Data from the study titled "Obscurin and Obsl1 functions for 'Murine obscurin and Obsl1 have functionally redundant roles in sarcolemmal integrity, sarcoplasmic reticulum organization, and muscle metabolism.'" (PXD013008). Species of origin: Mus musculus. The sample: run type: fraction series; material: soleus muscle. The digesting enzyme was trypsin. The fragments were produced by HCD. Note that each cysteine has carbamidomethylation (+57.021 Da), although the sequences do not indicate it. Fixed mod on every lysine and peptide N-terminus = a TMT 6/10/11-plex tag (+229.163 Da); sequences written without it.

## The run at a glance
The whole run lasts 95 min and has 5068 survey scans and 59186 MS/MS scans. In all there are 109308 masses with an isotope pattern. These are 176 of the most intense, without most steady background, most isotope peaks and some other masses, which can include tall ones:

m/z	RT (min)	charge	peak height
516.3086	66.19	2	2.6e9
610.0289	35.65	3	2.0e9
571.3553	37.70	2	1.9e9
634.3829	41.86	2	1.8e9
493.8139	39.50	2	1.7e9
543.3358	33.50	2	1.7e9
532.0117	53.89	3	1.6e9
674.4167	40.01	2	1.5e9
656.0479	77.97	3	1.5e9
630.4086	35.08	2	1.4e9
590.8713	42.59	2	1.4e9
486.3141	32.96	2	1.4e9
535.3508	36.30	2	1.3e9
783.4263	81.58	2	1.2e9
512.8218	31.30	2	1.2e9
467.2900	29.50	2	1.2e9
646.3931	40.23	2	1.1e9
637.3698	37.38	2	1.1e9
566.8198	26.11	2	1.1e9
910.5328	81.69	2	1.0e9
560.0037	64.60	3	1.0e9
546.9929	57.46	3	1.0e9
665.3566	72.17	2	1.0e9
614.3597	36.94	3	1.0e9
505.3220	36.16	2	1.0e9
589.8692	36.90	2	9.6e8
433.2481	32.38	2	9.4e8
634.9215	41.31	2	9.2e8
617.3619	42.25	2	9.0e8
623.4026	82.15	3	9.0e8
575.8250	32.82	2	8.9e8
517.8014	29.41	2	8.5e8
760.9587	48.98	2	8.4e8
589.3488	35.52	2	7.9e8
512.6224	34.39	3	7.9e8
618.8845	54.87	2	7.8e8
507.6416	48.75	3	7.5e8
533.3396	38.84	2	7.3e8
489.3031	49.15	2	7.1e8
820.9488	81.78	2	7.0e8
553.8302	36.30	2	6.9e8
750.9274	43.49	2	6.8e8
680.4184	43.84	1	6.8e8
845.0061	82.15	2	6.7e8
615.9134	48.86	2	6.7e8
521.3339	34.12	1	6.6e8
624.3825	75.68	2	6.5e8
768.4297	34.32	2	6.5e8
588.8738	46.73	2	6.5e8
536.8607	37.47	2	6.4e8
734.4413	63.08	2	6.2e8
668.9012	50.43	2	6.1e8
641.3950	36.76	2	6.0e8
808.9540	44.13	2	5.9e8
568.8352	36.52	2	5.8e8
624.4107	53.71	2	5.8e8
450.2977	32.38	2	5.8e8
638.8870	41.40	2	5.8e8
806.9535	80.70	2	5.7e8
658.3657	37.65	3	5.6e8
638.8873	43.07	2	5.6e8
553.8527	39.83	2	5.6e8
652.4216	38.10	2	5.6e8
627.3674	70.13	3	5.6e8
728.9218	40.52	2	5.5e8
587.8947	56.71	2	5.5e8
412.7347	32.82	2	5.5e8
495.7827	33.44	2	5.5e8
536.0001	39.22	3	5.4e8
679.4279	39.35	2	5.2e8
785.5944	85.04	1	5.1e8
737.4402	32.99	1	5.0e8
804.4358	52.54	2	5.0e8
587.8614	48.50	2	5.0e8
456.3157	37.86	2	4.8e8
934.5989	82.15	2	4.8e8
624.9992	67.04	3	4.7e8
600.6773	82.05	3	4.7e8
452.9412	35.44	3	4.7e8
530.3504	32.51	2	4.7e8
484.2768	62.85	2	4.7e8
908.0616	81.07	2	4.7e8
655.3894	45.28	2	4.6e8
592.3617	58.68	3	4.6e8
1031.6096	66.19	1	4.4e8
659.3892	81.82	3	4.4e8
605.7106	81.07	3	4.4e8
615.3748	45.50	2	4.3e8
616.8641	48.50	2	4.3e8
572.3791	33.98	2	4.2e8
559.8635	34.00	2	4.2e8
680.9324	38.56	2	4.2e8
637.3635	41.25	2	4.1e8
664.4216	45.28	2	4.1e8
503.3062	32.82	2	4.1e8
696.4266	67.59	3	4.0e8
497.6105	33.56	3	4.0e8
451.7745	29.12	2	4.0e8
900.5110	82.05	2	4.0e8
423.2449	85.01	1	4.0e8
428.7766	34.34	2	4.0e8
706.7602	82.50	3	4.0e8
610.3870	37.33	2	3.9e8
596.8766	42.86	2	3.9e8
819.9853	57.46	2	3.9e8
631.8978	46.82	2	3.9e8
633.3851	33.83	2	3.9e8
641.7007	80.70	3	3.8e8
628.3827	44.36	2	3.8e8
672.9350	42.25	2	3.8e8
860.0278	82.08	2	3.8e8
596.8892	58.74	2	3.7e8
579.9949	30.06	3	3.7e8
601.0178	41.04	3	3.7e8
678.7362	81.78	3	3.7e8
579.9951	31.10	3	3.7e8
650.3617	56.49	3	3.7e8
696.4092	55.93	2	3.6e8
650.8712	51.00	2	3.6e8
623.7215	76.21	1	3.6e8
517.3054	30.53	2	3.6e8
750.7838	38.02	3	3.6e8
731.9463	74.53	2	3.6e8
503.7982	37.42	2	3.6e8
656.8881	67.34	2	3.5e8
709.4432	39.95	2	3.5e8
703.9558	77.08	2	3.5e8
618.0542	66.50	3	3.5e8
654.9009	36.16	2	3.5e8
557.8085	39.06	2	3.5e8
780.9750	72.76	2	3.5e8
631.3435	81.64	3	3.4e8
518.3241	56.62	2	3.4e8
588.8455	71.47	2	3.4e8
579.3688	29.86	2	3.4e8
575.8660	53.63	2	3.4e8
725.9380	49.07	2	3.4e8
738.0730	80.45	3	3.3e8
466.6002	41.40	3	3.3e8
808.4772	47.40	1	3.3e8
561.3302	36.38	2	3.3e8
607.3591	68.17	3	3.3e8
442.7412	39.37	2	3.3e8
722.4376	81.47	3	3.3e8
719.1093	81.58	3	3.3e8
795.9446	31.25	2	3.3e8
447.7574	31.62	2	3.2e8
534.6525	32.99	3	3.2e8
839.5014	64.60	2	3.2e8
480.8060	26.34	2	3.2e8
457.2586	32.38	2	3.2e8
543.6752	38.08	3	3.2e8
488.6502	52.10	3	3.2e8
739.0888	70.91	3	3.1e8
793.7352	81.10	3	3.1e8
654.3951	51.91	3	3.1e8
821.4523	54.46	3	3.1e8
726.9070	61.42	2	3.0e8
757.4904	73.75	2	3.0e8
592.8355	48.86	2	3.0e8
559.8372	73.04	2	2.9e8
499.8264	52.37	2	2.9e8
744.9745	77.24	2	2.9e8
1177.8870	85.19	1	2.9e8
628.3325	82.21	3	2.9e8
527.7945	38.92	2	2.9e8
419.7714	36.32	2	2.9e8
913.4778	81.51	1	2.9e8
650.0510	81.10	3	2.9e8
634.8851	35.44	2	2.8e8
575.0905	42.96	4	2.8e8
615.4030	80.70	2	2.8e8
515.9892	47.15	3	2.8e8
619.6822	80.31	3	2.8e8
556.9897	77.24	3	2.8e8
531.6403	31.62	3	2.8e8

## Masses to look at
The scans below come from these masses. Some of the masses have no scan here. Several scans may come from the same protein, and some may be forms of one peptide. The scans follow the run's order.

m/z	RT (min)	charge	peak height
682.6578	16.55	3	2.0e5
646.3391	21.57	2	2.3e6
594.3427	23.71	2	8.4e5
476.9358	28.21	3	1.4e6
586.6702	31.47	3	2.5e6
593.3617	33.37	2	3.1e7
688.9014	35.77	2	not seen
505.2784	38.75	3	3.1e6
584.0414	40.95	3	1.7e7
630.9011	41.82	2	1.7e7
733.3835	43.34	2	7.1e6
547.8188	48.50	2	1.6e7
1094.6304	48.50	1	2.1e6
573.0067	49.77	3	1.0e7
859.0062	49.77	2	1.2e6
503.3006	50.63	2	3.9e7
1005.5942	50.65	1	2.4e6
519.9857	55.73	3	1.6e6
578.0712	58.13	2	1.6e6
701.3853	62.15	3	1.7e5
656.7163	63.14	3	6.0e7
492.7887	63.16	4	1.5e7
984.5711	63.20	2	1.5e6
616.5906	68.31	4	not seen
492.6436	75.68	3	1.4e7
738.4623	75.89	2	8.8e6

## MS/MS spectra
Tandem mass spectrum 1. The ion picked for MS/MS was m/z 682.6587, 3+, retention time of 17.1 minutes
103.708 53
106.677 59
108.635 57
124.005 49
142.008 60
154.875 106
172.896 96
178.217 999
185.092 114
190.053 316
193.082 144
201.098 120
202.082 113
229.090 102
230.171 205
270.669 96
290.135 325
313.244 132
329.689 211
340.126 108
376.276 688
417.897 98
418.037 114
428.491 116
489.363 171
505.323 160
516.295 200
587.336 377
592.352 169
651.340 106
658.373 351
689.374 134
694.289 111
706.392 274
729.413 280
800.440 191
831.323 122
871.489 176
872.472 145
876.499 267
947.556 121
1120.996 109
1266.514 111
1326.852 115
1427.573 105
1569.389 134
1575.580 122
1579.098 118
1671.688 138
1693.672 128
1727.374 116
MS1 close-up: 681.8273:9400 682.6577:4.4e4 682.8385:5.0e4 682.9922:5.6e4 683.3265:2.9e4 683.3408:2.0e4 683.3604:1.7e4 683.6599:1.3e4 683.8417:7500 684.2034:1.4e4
Fragment assignments:
193.082 y2
230.171 tag ion
290.135 y3
516.295 b4
587.336 b5
658.373 b6
729.413 b7
800.440 b8
871.489 b9
What it could be:
- GASAAAAAAPDNSNAASEPSS [probable, 90%]
Protein: Selenide, water dikinase 2 (Sephs2, P97364)

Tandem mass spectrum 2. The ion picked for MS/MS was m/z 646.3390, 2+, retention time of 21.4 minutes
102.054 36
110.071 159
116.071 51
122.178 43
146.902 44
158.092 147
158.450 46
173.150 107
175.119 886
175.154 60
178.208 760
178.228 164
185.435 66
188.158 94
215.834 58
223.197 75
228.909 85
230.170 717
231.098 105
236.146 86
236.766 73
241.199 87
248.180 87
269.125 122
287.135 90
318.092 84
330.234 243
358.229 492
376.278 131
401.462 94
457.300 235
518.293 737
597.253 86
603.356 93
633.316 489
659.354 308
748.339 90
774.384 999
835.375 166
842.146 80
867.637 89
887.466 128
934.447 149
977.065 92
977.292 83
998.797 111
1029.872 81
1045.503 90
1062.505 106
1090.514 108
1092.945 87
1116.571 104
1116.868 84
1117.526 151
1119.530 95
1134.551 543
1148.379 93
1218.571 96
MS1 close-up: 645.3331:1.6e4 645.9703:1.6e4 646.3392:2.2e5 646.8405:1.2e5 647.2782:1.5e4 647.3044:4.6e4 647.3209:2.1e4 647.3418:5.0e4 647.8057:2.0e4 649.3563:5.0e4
Fragment assignments:
102.054 Imm-E
158.092 y1-NH3
175.119 y1
230.170 tag ion
231.098 internal TE
287.135 y2-NH3
318.092 internal SDD
330.234 a1
358.229 b1
457.300 b2
518.293 y4
633.316 y5
659.354 b4
748.339 y6
774.384 b5
835.375 y7
887.466 b6
934.447 y8
What it could be:
- QVSDDLTER [secure, 99%]
Protein: Prohibitin 1 (Phb1, P67778)

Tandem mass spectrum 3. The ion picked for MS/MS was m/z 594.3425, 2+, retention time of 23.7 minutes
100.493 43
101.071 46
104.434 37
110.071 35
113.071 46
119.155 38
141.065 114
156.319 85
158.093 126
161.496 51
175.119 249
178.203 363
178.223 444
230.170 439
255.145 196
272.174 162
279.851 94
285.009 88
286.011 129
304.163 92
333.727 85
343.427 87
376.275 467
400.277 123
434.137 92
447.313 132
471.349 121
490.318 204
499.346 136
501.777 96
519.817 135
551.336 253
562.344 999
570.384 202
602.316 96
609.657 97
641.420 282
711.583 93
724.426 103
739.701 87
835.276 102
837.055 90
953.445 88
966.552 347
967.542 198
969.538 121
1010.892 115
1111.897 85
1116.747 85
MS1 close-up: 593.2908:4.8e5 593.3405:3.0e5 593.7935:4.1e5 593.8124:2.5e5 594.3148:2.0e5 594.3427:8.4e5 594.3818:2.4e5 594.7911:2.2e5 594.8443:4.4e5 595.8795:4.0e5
Fragment assignments:
101.071 Imm-Q
158.093 y1-NH3
175.119 y1
230.170 tag ion
255.145 y2-NH3
272.174 y2
400.277 b2
471.349 a3
499.346 b3
562.344 parent-CH4SO++
570.384 b4
641.420 b5
What it could be:
- GLVAAM(+15.99)QPR [secure, 99%]
Protein: 26S proteasome non-ATPase regulatory subunit 2 (Psmd2, Q8VDM4)

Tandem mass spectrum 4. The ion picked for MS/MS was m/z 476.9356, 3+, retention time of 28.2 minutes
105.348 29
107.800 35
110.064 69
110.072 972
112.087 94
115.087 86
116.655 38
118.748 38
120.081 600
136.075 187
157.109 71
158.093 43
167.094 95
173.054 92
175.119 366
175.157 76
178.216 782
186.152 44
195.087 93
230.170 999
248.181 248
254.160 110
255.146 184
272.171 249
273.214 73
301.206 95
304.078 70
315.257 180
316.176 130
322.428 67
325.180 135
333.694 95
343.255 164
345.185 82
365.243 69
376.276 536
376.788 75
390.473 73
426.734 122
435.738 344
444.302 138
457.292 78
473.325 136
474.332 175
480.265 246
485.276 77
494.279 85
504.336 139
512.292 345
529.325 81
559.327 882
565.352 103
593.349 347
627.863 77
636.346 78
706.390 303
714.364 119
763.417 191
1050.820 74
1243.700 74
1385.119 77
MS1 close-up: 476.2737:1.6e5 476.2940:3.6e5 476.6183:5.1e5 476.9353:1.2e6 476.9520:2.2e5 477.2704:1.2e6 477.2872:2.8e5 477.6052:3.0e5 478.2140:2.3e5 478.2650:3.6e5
Fragment assignments:
110.072 Imm-H
112.087 Imm-R-NH3
120.081 Imm-F
157.109 y1-H2O
158.093 y1-NH3
167.094 internal GH-CO
175.119 y1
195.087 internal GH
230.170 tag ion
254.160 y2-H2O
255.146 y2-NH3
272.171 y2
315.257 a1
325.180 y5-NH3++
333.694 y5++
343.255 b1
426.734 y7-H2O++
435.738 y7++
444.302 b2
512.292 y4-NH3
529.325 y4
559.327 b3
706.390 b4
763.417 b5
What it could be:
- LTDFGHTRPR [secure, 99%]
Protein: Serine/threonine-protein kinase SBK2 (Sbk2, P0C5K1)

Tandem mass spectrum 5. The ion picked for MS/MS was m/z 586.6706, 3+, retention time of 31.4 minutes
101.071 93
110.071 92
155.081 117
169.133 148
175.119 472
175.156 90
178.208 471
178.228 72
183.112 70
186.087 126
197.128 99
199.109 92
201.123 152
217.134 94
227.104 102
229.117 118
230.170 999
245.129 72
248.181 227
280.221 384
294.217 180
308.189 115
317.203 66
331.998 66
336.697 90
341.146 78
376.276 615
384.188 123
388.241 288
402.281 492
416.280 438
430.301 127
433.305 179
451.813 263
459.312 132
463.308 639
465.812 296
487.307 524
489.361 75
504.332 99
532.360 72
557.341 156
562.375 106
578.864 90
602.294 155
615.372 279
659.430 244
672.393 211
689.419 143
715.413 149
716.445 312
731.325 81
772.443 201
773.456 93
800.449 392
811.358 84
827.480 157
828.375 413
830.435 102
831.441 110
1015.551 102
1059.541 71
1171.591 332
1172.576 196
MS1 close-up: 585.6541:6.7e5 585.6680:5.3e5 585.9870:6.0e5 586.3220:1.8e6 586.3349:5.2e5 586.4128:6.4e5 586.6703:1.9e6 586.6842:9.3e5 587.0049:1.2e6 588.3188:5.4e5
Fragment assignments:
175.119 y1
230.170 tag ion
294.217 b1++
341.146 internal PEN
384.188 y3-NH3
416.280 b3++
465.812 b4++
578.864 b6++
602.294 y5
731.325 y6
811.358 y7-NH3
828.375 y7
1171.591 y10
What it could be:
- KPFVPENSPER [secure, 99%]
Protein: Surfeit locus protein 1 (Surf1, P09925)
Probable co-eluting peptide: GTVQGQLQGPVSK [z=3] - y1 376.276, b2 388.241, y2 463.308, b3 487.307, y3 562.375, y4 659.430, b5 672.393, b6 800.449

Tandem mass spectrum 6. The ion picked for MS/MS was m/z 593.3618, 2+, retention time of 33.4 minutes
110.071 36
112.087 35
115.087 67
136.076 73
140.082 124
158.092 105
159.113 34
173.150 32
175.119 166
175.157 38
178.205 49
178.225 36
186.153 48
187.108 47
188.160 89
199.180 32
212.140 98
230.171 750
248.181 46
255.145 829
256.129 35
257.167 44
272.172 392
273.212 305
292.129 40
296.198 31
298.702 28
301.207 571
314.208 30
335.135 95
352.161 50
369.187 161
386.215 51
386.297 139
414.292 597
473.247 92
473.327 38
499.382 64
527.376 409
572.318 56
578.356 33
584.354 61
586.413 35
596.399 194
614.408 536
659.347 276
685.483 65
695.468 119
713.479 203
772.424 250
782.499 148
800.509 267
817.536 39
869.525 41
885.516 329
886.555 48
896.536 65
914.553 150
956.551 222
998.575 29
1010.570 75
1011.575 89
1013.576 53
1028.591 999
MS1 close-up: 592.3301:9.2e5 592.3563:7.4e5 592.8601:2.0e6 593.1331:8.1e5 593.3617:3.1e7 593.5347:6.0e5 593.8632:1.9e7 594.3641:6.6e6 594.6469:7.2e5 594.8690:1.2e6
Fragment assignments:
112.087 Imm-R-NH3
158.092 y1-NH3
159.113 internal SV-CO
175.119 y1
187.108 internal SV
230.171 tag ion
255.145 y2-NH3
272.172 y2
273.212 a1
296.198 internal LIS-H2O
301.207 b1
314.208 internal LIS
369.187 y3-NH3
386.215 y3
386.297 a2
414.292 b2
473.247 y4
499.382 a3
527.376 b3
572.318 y5
584.354 parent-H2O++
586.413 a4
596.399 b4-H2O
614.408 b4
659.347 y6
685.483 a5
695.468 b5-H2O
713.479 b5
772.424 y7
782.499 b6-H2O
800.509 b6
885.516 y8
886.555 a7
896.536 b7-H2O
914.553 b7
What it could be:
- ALISVSNPR [secure, 99%]
Protein: 26S proteasome non-ATPase regulatory subunit 2 (Psmd2, Q8VDM4)

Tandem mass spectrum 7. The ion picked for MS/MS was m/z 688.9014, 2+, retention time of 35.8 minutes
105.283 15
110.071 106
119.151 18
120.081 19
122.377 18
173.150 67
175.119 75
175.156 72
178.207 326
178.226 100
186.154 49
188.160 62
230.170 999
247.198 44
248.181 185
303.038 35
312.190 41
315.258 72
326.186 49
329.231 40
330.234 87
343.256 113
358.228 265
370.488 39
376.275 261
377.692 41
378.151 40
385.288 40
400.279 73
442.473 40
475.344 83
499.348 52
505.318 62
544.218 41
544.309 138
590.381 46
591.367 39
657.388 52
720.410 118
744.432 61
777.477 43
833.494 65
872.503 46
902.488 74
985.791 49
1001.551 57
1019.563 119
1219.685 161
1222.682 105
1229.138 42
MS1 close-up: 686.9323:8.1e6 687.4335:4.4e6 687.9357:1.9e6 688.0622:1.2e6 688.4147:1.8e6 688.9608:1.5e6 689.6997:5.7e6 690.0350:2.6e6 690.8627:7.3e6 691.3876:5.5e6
Fragment assignments:
230.170 tag ion
330.234 a1
358.228 b1
376.275 y1
505.318 y2
544.309 b2
657.388 b3
720.410 y4
744.432 b4
833.494 y5
1001.551 y6-H2O
1019.563 y6
What it could be:
- QWLSQEK [secure, 99%]
Protein: DnaJ homolog subfamily A member 4 (Dnaja4, Q9JMC3)

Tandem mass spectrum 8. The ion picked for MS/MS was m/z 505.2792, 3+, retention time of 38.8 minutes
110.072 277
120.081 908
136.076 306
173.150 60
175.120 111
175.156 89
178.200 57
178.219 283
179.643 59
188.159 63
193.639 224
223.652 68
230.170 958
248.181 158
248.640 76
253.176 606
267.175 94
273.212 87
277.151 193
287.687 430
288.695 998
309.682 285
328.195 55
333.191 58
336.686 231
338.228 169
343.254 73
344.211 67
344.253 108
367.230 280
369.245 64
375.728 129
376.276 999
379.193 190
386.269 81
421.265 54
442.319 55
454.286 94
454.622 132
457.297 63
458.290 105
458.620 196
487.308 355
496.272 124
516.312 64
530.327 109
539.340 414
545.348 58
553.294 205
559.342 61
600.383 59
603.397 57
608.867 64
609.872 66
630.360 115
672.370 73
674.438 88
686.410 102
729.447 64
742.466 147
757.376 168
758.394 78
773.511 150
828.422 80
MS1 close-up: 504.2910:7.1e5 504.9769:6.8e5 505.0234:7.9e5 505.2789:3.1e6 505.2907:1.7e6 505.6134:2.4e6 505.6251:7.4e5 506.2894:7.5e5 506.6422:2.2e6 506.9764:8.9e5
Fragment assignments:
110.072 Imm-H
120.081 Imm-F
136.076 Imm-Y
230.170 tag ion
248.640 b2++
277.151 b3++
367.230 b1
376.276 y1
379.193 b5++
496.272 b2
539.340 y2
553.294 b3
686.410 y3
828.422 b6
What it could be:
- HEGFGAFYK [secure, 99%]
Protein: Mitochondrial adenyl nucleotide antiporter SLC25A24 (Slc25a24, Q8BMD8)

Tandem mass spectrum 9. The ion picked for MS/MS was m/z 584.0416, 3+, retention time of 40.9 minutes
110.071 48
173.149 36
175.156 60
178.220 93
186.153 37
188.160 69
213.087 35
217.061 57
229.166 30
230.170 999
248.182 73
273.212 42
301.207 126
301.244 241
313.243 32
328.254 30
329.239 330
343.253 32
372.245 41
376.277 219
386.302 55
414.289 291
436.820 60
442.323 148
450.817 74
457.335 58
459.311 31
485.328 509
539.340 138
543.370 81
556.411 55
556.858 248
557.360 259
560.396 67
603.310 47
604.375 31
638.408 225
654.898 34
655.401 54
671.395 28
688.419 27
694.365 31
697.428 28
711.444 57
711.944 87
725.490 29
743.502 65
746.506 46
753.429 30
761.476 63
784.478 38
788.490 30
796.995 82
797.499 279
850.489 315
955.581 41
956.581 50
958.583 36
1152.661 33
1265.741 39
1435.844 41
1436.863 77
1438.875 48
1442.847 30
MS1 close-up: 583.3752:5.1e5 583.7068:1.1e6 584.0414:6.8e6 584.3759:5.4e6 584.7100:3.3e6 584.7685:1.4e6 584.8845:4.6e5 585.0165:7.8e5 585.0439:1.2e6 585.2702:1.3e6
Fragment assignments: none made
What it could be: no confident match

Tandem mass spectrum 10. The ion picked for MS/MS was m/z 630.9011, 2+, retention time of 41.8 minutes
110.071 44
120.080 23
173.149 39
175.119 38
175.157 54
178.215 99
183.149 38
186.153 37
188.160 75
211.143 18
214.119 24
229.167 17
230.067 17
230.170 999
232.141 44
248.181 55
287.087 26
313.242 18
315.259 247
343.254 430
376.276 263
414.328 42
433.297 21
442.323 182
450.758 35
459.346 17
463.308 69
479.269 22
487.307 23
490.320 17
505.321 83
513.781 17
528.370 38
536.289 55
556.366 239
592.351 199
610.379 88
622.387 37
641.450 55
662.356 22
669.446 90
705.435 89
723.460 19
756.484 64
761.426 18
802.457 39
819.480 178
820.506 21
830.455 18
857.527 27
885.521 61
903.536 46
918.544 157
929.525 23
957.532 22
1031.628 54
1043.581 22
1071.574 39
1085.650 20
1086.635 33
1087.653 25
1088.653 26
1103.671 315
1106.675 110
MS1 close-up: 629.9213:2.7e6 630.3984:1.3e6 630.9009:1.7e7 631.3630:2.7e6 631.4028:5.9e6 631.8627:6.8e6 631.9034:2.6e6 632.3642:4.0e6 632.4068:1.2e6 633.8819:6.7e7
Fragment assignments:
214.119 internal VN
230.170 tag ion
315.259 a1
343.254 b1
376.276 y1
414.328 a2
442.323 b2
487.307 y2-H2O
505.321 y2
528.370 a3
556.366 b3
592.351 y3
622.387 parent-NH3++
641.450 a4
669.446 b4
705.435 y4
756.484 b5
802.457 y5-NH3
819.480 y5
857.527 a6
885.521 b6
918.544 y6
What it could be:
- LVNLSEK [secure, 99%]
Protein: Obg-like ATPase 1 (Ola1, Q9CZ30)

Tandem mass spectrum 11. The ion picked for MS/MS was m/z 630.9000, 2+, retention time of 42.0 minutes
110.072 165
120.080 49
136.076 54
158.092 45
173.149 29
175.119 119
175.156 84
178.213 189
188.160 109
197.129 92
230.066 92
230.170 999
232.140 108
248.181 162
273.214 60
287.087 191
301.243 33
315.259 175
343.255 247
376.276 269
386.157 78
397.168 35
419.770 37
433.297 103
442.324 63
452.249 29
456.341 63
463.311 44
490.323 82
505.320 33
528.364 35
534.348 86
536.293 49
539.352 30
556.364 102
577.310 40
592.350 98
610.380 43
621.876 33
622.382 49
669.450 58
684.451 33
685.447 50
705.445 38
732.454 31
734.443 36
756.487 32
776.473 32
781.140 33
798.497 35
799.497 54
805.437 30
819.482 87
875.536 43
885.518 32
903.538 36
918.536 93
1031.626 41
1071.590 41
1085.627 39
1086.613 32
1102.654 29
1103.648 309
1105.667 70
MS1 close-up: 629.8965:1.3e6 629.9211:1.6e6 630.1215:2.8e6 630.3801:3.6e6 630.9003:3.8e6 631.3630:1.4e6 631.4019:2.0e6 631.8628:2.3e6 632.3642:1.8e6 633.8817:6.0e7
Same precursor as scan 10 and at about the same time. Shared peaks include that scan's b5, b6, y1, y2, y3, y4, y5 and y6.
Fragment assignments:
230.170 tag ion
315.259 a1
343.255 b1
376.276 y1
442.324 b2
505.320 y2
528.364 a3
556.364 b3
592.350 y3
622.382 parent-NH3++
669.450 b4
705.445 y4
756.487 b5
819.482 y5
885.518 b6
918.536 y6
What it could be:
- LVNLSEK [secure, 99%]
Protein: Obg-like ATPase 1 (Ola1, Q9CZ30)

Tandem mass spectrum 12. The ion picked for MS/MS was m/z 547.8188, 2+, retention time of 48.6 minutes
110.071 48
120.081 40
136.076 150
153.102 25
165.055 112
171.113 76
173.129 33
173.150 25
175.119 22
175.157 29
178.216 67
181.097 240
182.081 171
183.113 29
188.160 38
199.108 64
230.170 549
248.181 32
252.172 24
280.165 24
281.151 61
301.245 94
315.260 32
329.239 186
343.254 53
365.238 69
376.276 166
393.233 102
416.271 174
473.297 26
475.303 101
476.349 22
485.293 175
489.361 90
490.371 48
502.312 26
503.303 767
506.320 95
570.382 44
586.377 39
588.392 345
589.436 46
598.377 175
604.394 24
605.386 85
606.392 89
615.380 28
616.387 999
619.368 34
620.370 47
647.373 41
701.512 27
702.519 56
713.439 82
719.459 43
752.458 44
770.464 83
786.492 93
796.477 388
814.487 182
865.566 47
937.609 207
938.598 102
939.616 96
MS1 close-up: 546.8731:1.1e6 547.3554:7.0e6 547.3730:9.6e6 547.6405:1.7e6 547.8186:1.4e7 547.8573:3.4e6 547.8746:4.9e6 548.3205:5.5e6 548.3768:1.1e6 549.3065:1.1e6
Fragment assignments:
136.076 Imm-Y
171.113 internal PT-CO
181.097 internal PT-H2O
182.081 y1
199.108 internal PT
230.170 tag ion
281.151 y2
301.245 a1
329.239 b1
416.271 b2
485.293 b3-H2O
503.303 b3
588.392 a4
598.377 b4-H2O
616.387 b4
713.439 b5
786.492 a6
796.477 b6-H2O
814.487 b6
What it could be:
- VSSLPTVY [secure, 99%]
Protein: Cathepsin D (Ctsd, P18242)

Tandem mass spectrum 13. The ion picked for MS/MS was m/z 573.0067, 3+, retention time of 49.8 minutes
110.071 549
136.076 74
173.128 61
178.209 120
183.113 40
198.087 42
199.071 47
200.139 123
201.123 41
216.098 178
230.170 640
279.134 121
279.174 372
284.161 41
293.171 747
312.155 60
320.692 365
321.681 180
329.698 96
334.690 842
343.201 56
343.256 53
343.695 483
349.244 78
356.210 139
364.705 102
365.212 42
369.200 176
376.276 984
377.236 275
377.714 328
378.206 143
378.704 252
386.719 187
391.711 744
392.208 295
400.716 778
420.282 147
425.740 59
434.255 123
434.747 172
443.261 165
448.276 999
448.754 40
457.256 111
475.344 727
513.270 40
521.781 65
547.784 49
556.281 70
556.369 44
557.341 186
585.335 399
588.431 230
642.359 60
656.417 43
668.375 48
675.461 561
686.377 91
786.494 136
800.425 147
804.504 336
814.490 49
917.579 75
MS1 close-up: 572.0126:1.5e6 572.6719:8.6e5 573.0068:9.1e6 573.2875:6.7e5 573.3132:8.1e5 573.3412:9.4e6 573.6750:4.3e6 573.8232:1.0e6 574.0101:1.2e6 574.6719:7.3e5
Fragment assignments:
110.071 Imm-H
173.128 internal SL-CO
183.113 internal SL-H2O
198.087 internal TN-H2O
201.123 internal SL
216.098 internal TN
230.170 tag ion
293.171 b3++
334.690 b4-H2O++
343.695 b4++
349.244 a1
376.276 y1
377.236 b1
391.711 b5-H2O++
392.208 b5-NH3++
400.716 b5++
420.282 a2
448.276 b2
457.256 b6++
475.344 y2
513.270 b7-NH3++
521.781 b7++
557.341 a3
585.335 b3
588.431 y3
668.375 b4-H2O
675.461 y4
686.377 b4
786.494 y5-H2O
800.425 b5
804.504 y5
917.579 y6
What it could be:
- FAHTNIESLVK [secure, 99%]
Protein: Protein disulfide-isomerase A3 (Pdia3, P27773)

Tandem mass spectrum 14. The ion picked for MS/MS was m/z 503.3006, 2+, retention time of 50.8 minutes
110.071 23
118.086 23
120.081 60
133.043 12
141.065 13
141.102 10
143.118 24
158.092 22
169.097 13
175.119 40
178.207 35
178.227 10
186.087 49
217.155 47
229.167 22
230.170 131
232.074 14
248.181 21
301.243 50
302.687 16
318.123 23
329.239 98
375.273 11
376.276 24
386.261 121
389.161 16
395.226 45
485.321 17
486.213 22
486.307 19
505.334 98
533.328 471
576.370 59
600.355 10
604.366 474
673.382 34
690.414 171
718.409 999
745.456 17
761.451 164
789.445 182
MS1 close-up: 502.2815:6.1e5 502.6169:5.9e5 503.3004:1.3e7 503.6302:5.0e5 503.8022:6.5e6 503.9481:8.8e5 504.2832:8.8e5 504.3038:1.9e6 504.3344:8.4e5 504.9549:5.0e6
Fragment assignments:
118.086 y1
120.081 Imm-F
158.092 internal AN-CO
186.087 internal AN
217.155 y2
230.170 tag ion
301.243 a1
329.239 b1
386.261 b2
505.334 a3
533.328 b3
576.370 a4
604.366 b4
690.414 a5
718.409 b5
761.451 a6
789.445 b6
What it could be:
- VGFANAVV [secure, 99%]
Protein: Cathepsin D (Ctsd, P18242)

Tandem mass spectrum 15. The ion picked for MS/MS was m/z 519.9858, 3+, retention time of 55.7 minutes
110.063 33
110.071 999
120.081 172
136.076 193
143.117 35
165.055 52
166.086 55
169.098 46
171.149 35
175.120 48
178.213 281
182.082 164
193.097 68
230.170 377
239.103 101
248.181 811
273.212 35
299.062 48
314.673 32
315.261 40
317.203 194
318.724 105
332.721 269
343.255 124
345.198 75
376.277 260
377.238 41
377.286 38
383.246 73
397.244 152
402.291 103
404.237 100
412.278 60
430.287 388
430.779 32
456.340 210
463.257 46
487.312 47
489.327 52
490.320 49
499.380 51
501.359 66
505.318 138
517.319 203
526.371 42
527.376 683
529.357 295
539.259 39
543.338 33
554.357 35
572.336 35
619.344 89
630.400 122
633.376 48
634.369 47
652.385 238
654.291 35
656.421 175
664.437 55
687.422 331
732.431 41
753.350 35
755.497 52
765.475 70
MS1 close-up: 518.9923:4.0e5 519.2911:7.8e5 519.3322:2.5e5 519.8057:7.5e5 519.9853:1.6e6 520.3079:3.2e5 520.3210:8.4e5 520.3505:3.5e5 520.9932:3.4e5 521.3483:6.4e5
Fragment assignments:
110.071 Imm-H
120.081 Imm-F
230.170 tag ion
315.261 a1
332.721 b4++
343.255 b1
376.277 y1
397.244 b5++
456.340 b2
487.312 y2-H2O
499.380 a3
505.318 y2
527.376 b3
652.385 y3
664.437 b4
765.475 y4
What it could be:
- LLAHEIFEK [secure, 99%]
Protein: ATP-dependent RNA helicase SUPV3L1, mitochondrial (Supv3l1, Q80YD1)

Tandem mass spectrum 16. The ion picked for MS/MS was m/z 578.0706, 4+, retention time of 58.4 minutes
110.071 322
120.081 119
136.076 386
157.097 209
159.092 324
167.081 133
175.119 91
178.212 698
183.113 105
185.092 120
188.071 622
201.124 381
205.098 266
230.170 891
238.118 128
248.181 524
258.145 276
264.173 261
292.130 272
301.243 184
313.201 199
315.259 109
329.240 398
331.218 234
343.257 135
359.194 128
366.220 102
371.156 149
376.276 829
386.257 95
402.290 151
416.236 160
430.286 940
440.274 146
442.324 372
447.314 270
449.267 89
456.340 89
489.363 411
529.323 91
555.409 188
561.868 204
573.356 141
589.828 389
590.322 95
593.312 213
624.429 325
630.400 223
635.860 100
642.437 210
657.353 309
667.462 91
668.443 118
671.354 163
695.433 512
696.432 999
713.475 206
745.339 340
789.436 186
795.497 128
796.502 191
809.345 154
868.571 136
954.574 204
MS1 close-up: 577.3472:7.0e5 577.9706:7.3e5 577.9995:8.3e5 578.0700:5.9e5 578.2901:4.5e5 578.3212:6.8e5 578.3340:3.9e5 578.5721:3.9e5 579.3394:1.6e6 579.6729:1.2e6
Fragment assignments: none made
What it could be: no peptide assigned

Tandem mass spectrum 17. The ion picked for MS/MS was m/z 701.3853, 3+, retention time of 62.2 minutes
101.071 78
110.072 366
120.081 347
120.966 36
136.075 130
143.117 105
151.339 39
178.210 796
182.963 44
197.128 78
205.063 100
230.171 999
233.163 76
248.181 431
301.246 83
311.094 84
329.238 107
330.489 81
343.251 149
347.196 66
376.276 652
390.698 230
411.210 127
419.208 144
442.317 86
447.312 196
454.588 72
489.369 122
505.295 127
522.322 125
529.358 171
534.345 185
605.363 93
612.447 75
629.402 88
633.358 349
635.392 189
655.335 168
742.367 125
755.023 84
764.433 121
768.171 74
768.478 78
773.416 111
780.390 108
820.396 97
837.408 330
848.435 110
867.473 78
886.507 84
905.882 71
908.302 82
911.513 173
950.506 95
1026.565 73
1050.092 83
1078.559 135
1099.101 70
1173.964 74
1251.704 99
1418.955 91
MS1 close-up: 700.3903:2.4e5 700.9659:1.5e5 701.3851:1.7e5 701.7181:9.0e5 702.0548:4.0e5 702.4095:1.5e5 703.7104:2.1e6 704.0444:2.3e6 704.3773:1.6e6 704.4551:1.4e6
Fragment assignments:
101.071 Imm-Q
120.081 Imm-F
230.171 tag ion
376.276 y1
447.312 y2
505.295 b3
534.345 y3
605.363 a4
633.358 b4
635.392 y4
764.433 y5
773.416 b6-CH4SO
780.390 b5
820.396 b6-NH3
837.408 b6
911.513 y6
950.506 b7
1078.559 b8
What it could be:
- FAGQM(+15.99)GIQLFETSAK [secure, 99%]
Protein: Ras-related protein Rab-35 (Rab35, Q6PHN9)

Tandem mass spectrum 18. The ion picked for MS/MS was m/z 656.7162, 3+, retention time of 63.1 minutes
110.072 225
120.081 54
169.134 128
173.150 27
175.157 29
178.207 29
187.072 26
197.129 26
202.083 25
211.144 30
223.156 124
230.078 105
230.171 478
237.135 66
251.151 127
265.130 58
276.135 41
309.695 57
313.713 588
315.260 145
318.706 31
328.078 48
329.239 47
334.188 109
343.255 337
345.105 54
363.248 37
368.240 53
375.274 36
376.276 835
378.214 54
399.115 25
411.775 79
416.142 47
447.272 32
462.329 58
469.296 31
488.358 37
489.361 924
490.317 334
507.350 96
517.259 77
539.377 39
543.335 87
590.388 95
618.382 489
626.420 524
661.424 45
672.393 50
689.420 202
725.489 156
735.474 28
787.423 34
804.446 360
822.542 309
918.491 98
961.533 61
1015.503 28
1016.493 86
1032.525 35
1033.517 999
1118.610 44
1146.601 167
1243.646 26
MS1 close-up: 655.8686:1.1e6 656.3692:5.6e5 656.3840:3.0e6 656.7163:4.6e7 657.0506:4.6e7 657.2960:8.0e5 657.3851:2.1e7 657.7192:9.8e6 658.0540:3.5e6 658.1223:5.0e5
Fragment assignments:
110.072 Imm-H
120.081 Imm-F
169.134 internal PV-CO
187.072 internal AD
197.129 internal PV
202.083 internal DN-CO
211.144 internal LP
223.156 internal HL-CO
230.078 internal DN
230.171 tag ion
237.135 internal VH
251.151 internal HL
276.135 internal FQ
313.713 y3++
315.260 a1
334.188 internal PVH
343.255 b1
345.105 internal DND
363.248 y4++
376.276 y1
411.775 y5++
416.142 internal ADND
447.272 internal LPVH
462.329 a2
489.361 y2
590.388 a3
618.382 b3
626.420 y3
661.424 a4
672.393 b4-NH3
689.420 b4
725.489 y4
787.423 b5-NH3
804.446 b5
822.542 y5
918.491 b6
1015.503 b7-H2O
1016.493 b7-NH3
1033.517 b7
1118.610 a8
1146.601 b8
1243.646 b9
What it could be:
- LFQADNDLPVHLK [secure, 99%]
Protein: Cytochrome c oxidase subunit 7A1, mitochondrial (Cox7a1, P56392)

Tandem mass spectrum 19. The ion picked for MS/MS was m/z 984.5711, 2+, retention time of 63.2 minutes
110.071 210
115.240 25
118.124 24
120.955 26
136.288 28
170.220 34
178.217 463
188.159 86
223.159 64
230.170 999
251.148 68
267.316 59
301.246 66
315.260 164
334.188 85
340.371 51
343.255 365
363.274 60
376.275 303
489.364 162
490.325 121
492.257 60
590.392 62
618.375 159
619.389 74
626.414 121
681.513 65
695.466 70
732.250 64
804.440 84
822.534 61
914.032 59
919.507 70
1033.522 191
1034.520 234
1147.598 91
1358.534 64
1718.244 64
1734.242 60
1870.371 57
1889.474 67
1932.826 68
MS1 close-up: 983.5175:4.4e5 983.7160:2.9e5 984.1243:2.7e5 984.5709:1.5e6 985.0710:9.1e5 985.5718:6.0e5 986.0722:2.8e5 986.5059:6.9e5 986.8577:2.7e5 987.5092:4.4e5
The same neutral mass as scan 18, at another charge and at about the same time. Recurring here: that scan's b1, b3, b5, b7, y1, y2, y3 and y5.
Fragment assignments:
110.071 Imm-H
230.170 tag ion
315.260 a1
334.188 internal PVH
343.255 b1
376.275 y1
489.364 y2
490.325 b2
590.392 a3
618.375 b3
626.414 y3
804.440 b5
822.534 y5
1033.522 b7
1034.520 b7 isotope
What it could be:
- LFQADNDLPVHLK [secure, 99%]
Protein: Cytochrome c oxidase subunit 7A1, mitochondrial (Cox7a1, P56392)

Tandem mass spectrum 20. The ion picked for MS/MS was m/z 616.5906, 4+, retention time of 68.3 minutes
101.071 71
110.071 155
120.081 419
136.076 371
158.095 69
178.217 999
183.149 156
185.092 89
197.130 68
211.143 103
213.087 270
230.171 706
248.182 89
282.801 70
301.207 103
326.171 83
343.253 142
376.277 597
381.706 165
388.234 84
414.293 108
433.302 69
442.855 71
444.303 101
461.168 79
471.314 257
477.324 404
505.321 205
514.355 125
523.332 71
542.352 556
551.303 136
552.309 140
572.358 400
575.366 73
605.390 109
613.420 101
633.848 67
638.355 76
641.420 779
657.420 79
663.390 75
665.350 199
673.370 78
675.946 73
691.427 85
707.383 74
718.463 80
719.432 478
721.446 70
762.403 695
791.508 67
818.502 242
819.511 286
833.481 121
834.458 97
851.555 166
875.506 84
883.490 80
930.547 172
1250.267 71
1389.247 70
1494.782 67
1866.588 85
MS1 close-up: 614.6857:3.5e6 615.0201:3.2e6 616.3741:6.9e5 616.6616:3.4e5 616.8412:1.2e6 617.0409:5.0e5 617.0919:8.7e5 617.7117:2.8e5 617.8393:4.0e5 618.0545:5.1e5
Fragment assignments:
101.071 Imm-Q
136.076 Imm-Y
230.171 tag ion
301.207 b1
376.277 y1
381.706 y4++
414.293 b2
471.314 b3
505.321 y2
514.355 a4
542.352 b4
613.420 a5
638.355 internal PLIQGE
641.420 b5
665.350 y3
762.403 y4
851.555 b7
What it could be:
- AIGAVPLIQGEYM(+15.99)IPCEK [secure, 99%]
Protein: Cathepsin D (Ctsd, P18242)
Probable co-eluting peptide: ITQFVVPDLQTK [z=3] - b2 444.303, y2 477.324, b3 572.358, y4 718.463, b4 719.432, b5 818.502, y6 930.547

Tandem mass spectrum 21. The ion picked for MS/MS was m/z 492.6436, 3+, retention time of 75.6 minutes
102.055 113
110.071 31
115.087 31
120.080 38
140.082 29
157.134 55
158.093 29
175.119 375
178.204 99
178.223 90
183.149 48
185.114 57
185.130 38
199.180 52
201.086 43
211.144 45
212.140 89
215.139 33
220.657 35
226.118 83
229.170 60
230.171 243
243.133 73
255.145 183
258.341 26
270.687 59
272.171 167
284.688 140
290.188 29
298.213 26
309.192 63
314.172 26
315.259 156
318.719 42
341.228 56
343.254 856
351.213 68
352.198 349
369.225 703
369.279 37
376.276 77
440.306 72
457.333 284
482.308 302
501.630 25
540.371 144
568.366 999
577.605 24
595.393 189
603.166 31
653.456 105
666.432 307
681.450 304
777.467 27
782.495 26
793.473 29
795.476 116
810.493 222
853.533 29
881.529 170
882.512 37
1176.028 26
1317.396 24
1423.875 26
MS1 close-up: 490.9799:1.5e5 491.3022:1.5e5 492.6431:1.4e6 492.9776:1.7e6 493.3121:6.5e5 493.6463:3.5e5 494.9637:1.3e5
Fragment assignments:
102.055 Imm-E
157.134 internal AL-CO
158.093 y1-NH3
175.119 y1
183.149 internal LP-CO
185.114 y3++
185.130 internal AL
201.086 internal EA
211.144 internal LP
215.139 internal LE-CO
226.118 internal PQ
230.171 tag ion
243.133 internal LE
255.145 y2-NH3
272.171 y2
298.213 internal ALL
314.172 internal LEA
315.259 a1
343.254 b1
351.213 y3-H2O
352.198 y3-NH3
369.225 y3
440.306 b2
482.308 y4
540.371 a3
568.366 b3
595.393 y5
653.456 a4
666.432 y6
681.450 b4
777.467 y7-H2O
782.495 a5
793.473 b5-NH3
795.476 y7
810.493 b5
853.533 a6
881.529 b6
What it could be:
- LPQLEALLPPR [secure, 99%]
Protein: DnaJ homolog subfamily A member 4 (Dnaja4, Q9JMC3)

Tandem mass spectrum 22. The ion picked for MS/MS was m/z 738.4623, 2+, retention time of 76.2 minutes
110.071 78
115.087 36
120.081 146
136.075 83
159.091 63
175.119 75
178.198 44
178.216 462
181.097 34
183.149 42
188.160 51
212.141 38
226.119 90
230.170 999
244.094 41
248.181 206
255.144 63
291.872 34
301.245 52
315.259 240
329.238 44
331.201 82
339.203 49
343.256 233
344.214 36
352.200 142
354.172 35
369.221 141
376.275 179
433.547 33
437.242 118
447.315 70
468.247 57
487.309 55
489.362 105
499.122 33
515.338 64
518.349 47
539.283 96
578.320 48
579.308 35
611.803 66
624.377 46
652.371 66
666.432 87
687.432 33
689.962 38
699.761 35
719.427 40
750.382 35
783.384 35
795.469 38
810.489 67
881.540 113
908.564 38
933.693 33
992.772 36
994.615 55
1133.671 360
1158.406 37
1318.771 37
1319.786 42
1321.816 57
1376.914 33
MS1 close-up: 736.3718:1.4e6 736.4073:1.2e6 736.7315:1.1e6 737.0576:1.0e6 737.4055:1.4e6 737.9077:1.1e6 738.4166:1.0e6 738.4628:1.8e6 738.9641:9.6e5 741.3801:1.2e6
The same neutral mass as scan 21, at another charge. Recurring here: scan 21's b1, b5, b6, y1, y3, y6 and y7.
Fragment assignments:
175.119 y1
230.170 tag ion
255.144 y2-NH3
315.259 a1
339.203 internal PQL
343.256 b1
352.200 y3-NH3
369.221 y3
468.247 internal PQLE
539.283 internal PQLEA
652.371 internal PQLEAL
666.432 y6
795.469 y7
810.489 b5
881.540 b6
908.564 y8
994.615 b7
1133.671 y10
What it could be:
- LPQLEALLPPR [secure, 99%]
Protein: DnaJ homolog subfamily A member 4 (Dnaja4, Q9JMC3)

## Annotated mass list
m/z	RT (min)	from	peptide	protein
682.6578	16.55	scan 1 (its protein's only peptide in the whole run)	GASAAAAAAPDNSNAASEPSS	Sephs2 (rests on one peptide)
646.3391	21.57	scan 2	QVSDDLTER	Phb1
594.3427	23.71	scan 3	GLVAAM(+15.99)QPR	Psmd2
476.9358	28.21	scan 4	LTDFGHTRPR	Sbk2
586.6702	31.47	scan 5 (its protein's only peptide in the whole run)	KPFVPENSPER	Surf1 (rests on one peptide)
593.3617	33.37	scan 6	ALISVSNPR	Psmd2
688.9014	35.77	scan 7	QWLSQEK	Dnaja4
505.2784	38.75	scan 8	HEGFGAFYK	Slc25a24
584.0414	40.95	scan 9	unlabelled	-
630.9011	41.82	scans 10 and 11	LVNLSEK	Ola1
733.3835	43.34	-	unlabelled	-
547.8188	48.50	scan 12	VSSLPTVY	Ctsd
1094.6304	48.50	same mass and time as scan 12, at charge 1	VSSLPTVY	Ctsd
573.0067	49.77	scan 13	FAHTNIESLVK	Pdia3
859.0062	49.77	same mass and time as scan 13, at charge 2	FAHTNIESLVK	Pdia3
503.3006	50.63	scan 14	VGFANAVV	Ctsd
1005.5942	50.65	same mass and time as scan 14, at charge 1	VGFANAVV	Ctsd
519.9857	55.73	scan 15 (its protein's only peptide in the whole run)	LLAHEIFEK	Supv3l1 (rests on one peptide)
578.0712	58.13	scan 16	unlabelled	-
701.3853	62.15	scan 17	FAGQM(+15.99)GIQLFETSAK	Rab35
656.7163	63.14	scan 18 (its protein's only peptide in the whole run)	LFQADNDLPVHLK	Cox7a1 (rests on one peptide)
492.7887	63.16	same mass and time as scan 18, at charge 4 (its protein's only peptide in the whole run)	LFQADNDLPVHLK	Cox7a1 (rests on one peptide)
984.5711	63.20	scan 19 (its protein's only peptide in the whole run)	LFQADNDLPVHLK	Cox7a1 (rests on one peptide)
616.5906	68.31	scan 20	AIGAVPLIQGEYM(+15.99)IPCEK	Ctsd
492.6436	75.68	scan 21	LPQLEALLPPR	Dnaja4
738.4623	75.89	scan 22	LPQLEALLPPR	Dnaja4

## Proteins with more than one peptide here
- Scans 3 and 6: 2 peptides of 26S proteasome non-ATPase regulatory subunit 2 (Psmd2, Q8VDM4). These scans cover residues 695-703 and 820-828 of its 908 residues.
- Scans 7, 21 and 22: 2 peptides of DnaJ homolog subfamily A member 4 (Dnaja4, Q9JMC3). These scans cover residues 333-350 of its 397 residues.
- Scans 12, 14 and 20: 3 peptides of Cathepsin D (Ctsd, P18242). These scans cover residues 312-337 and 402-409 of its 410 residues.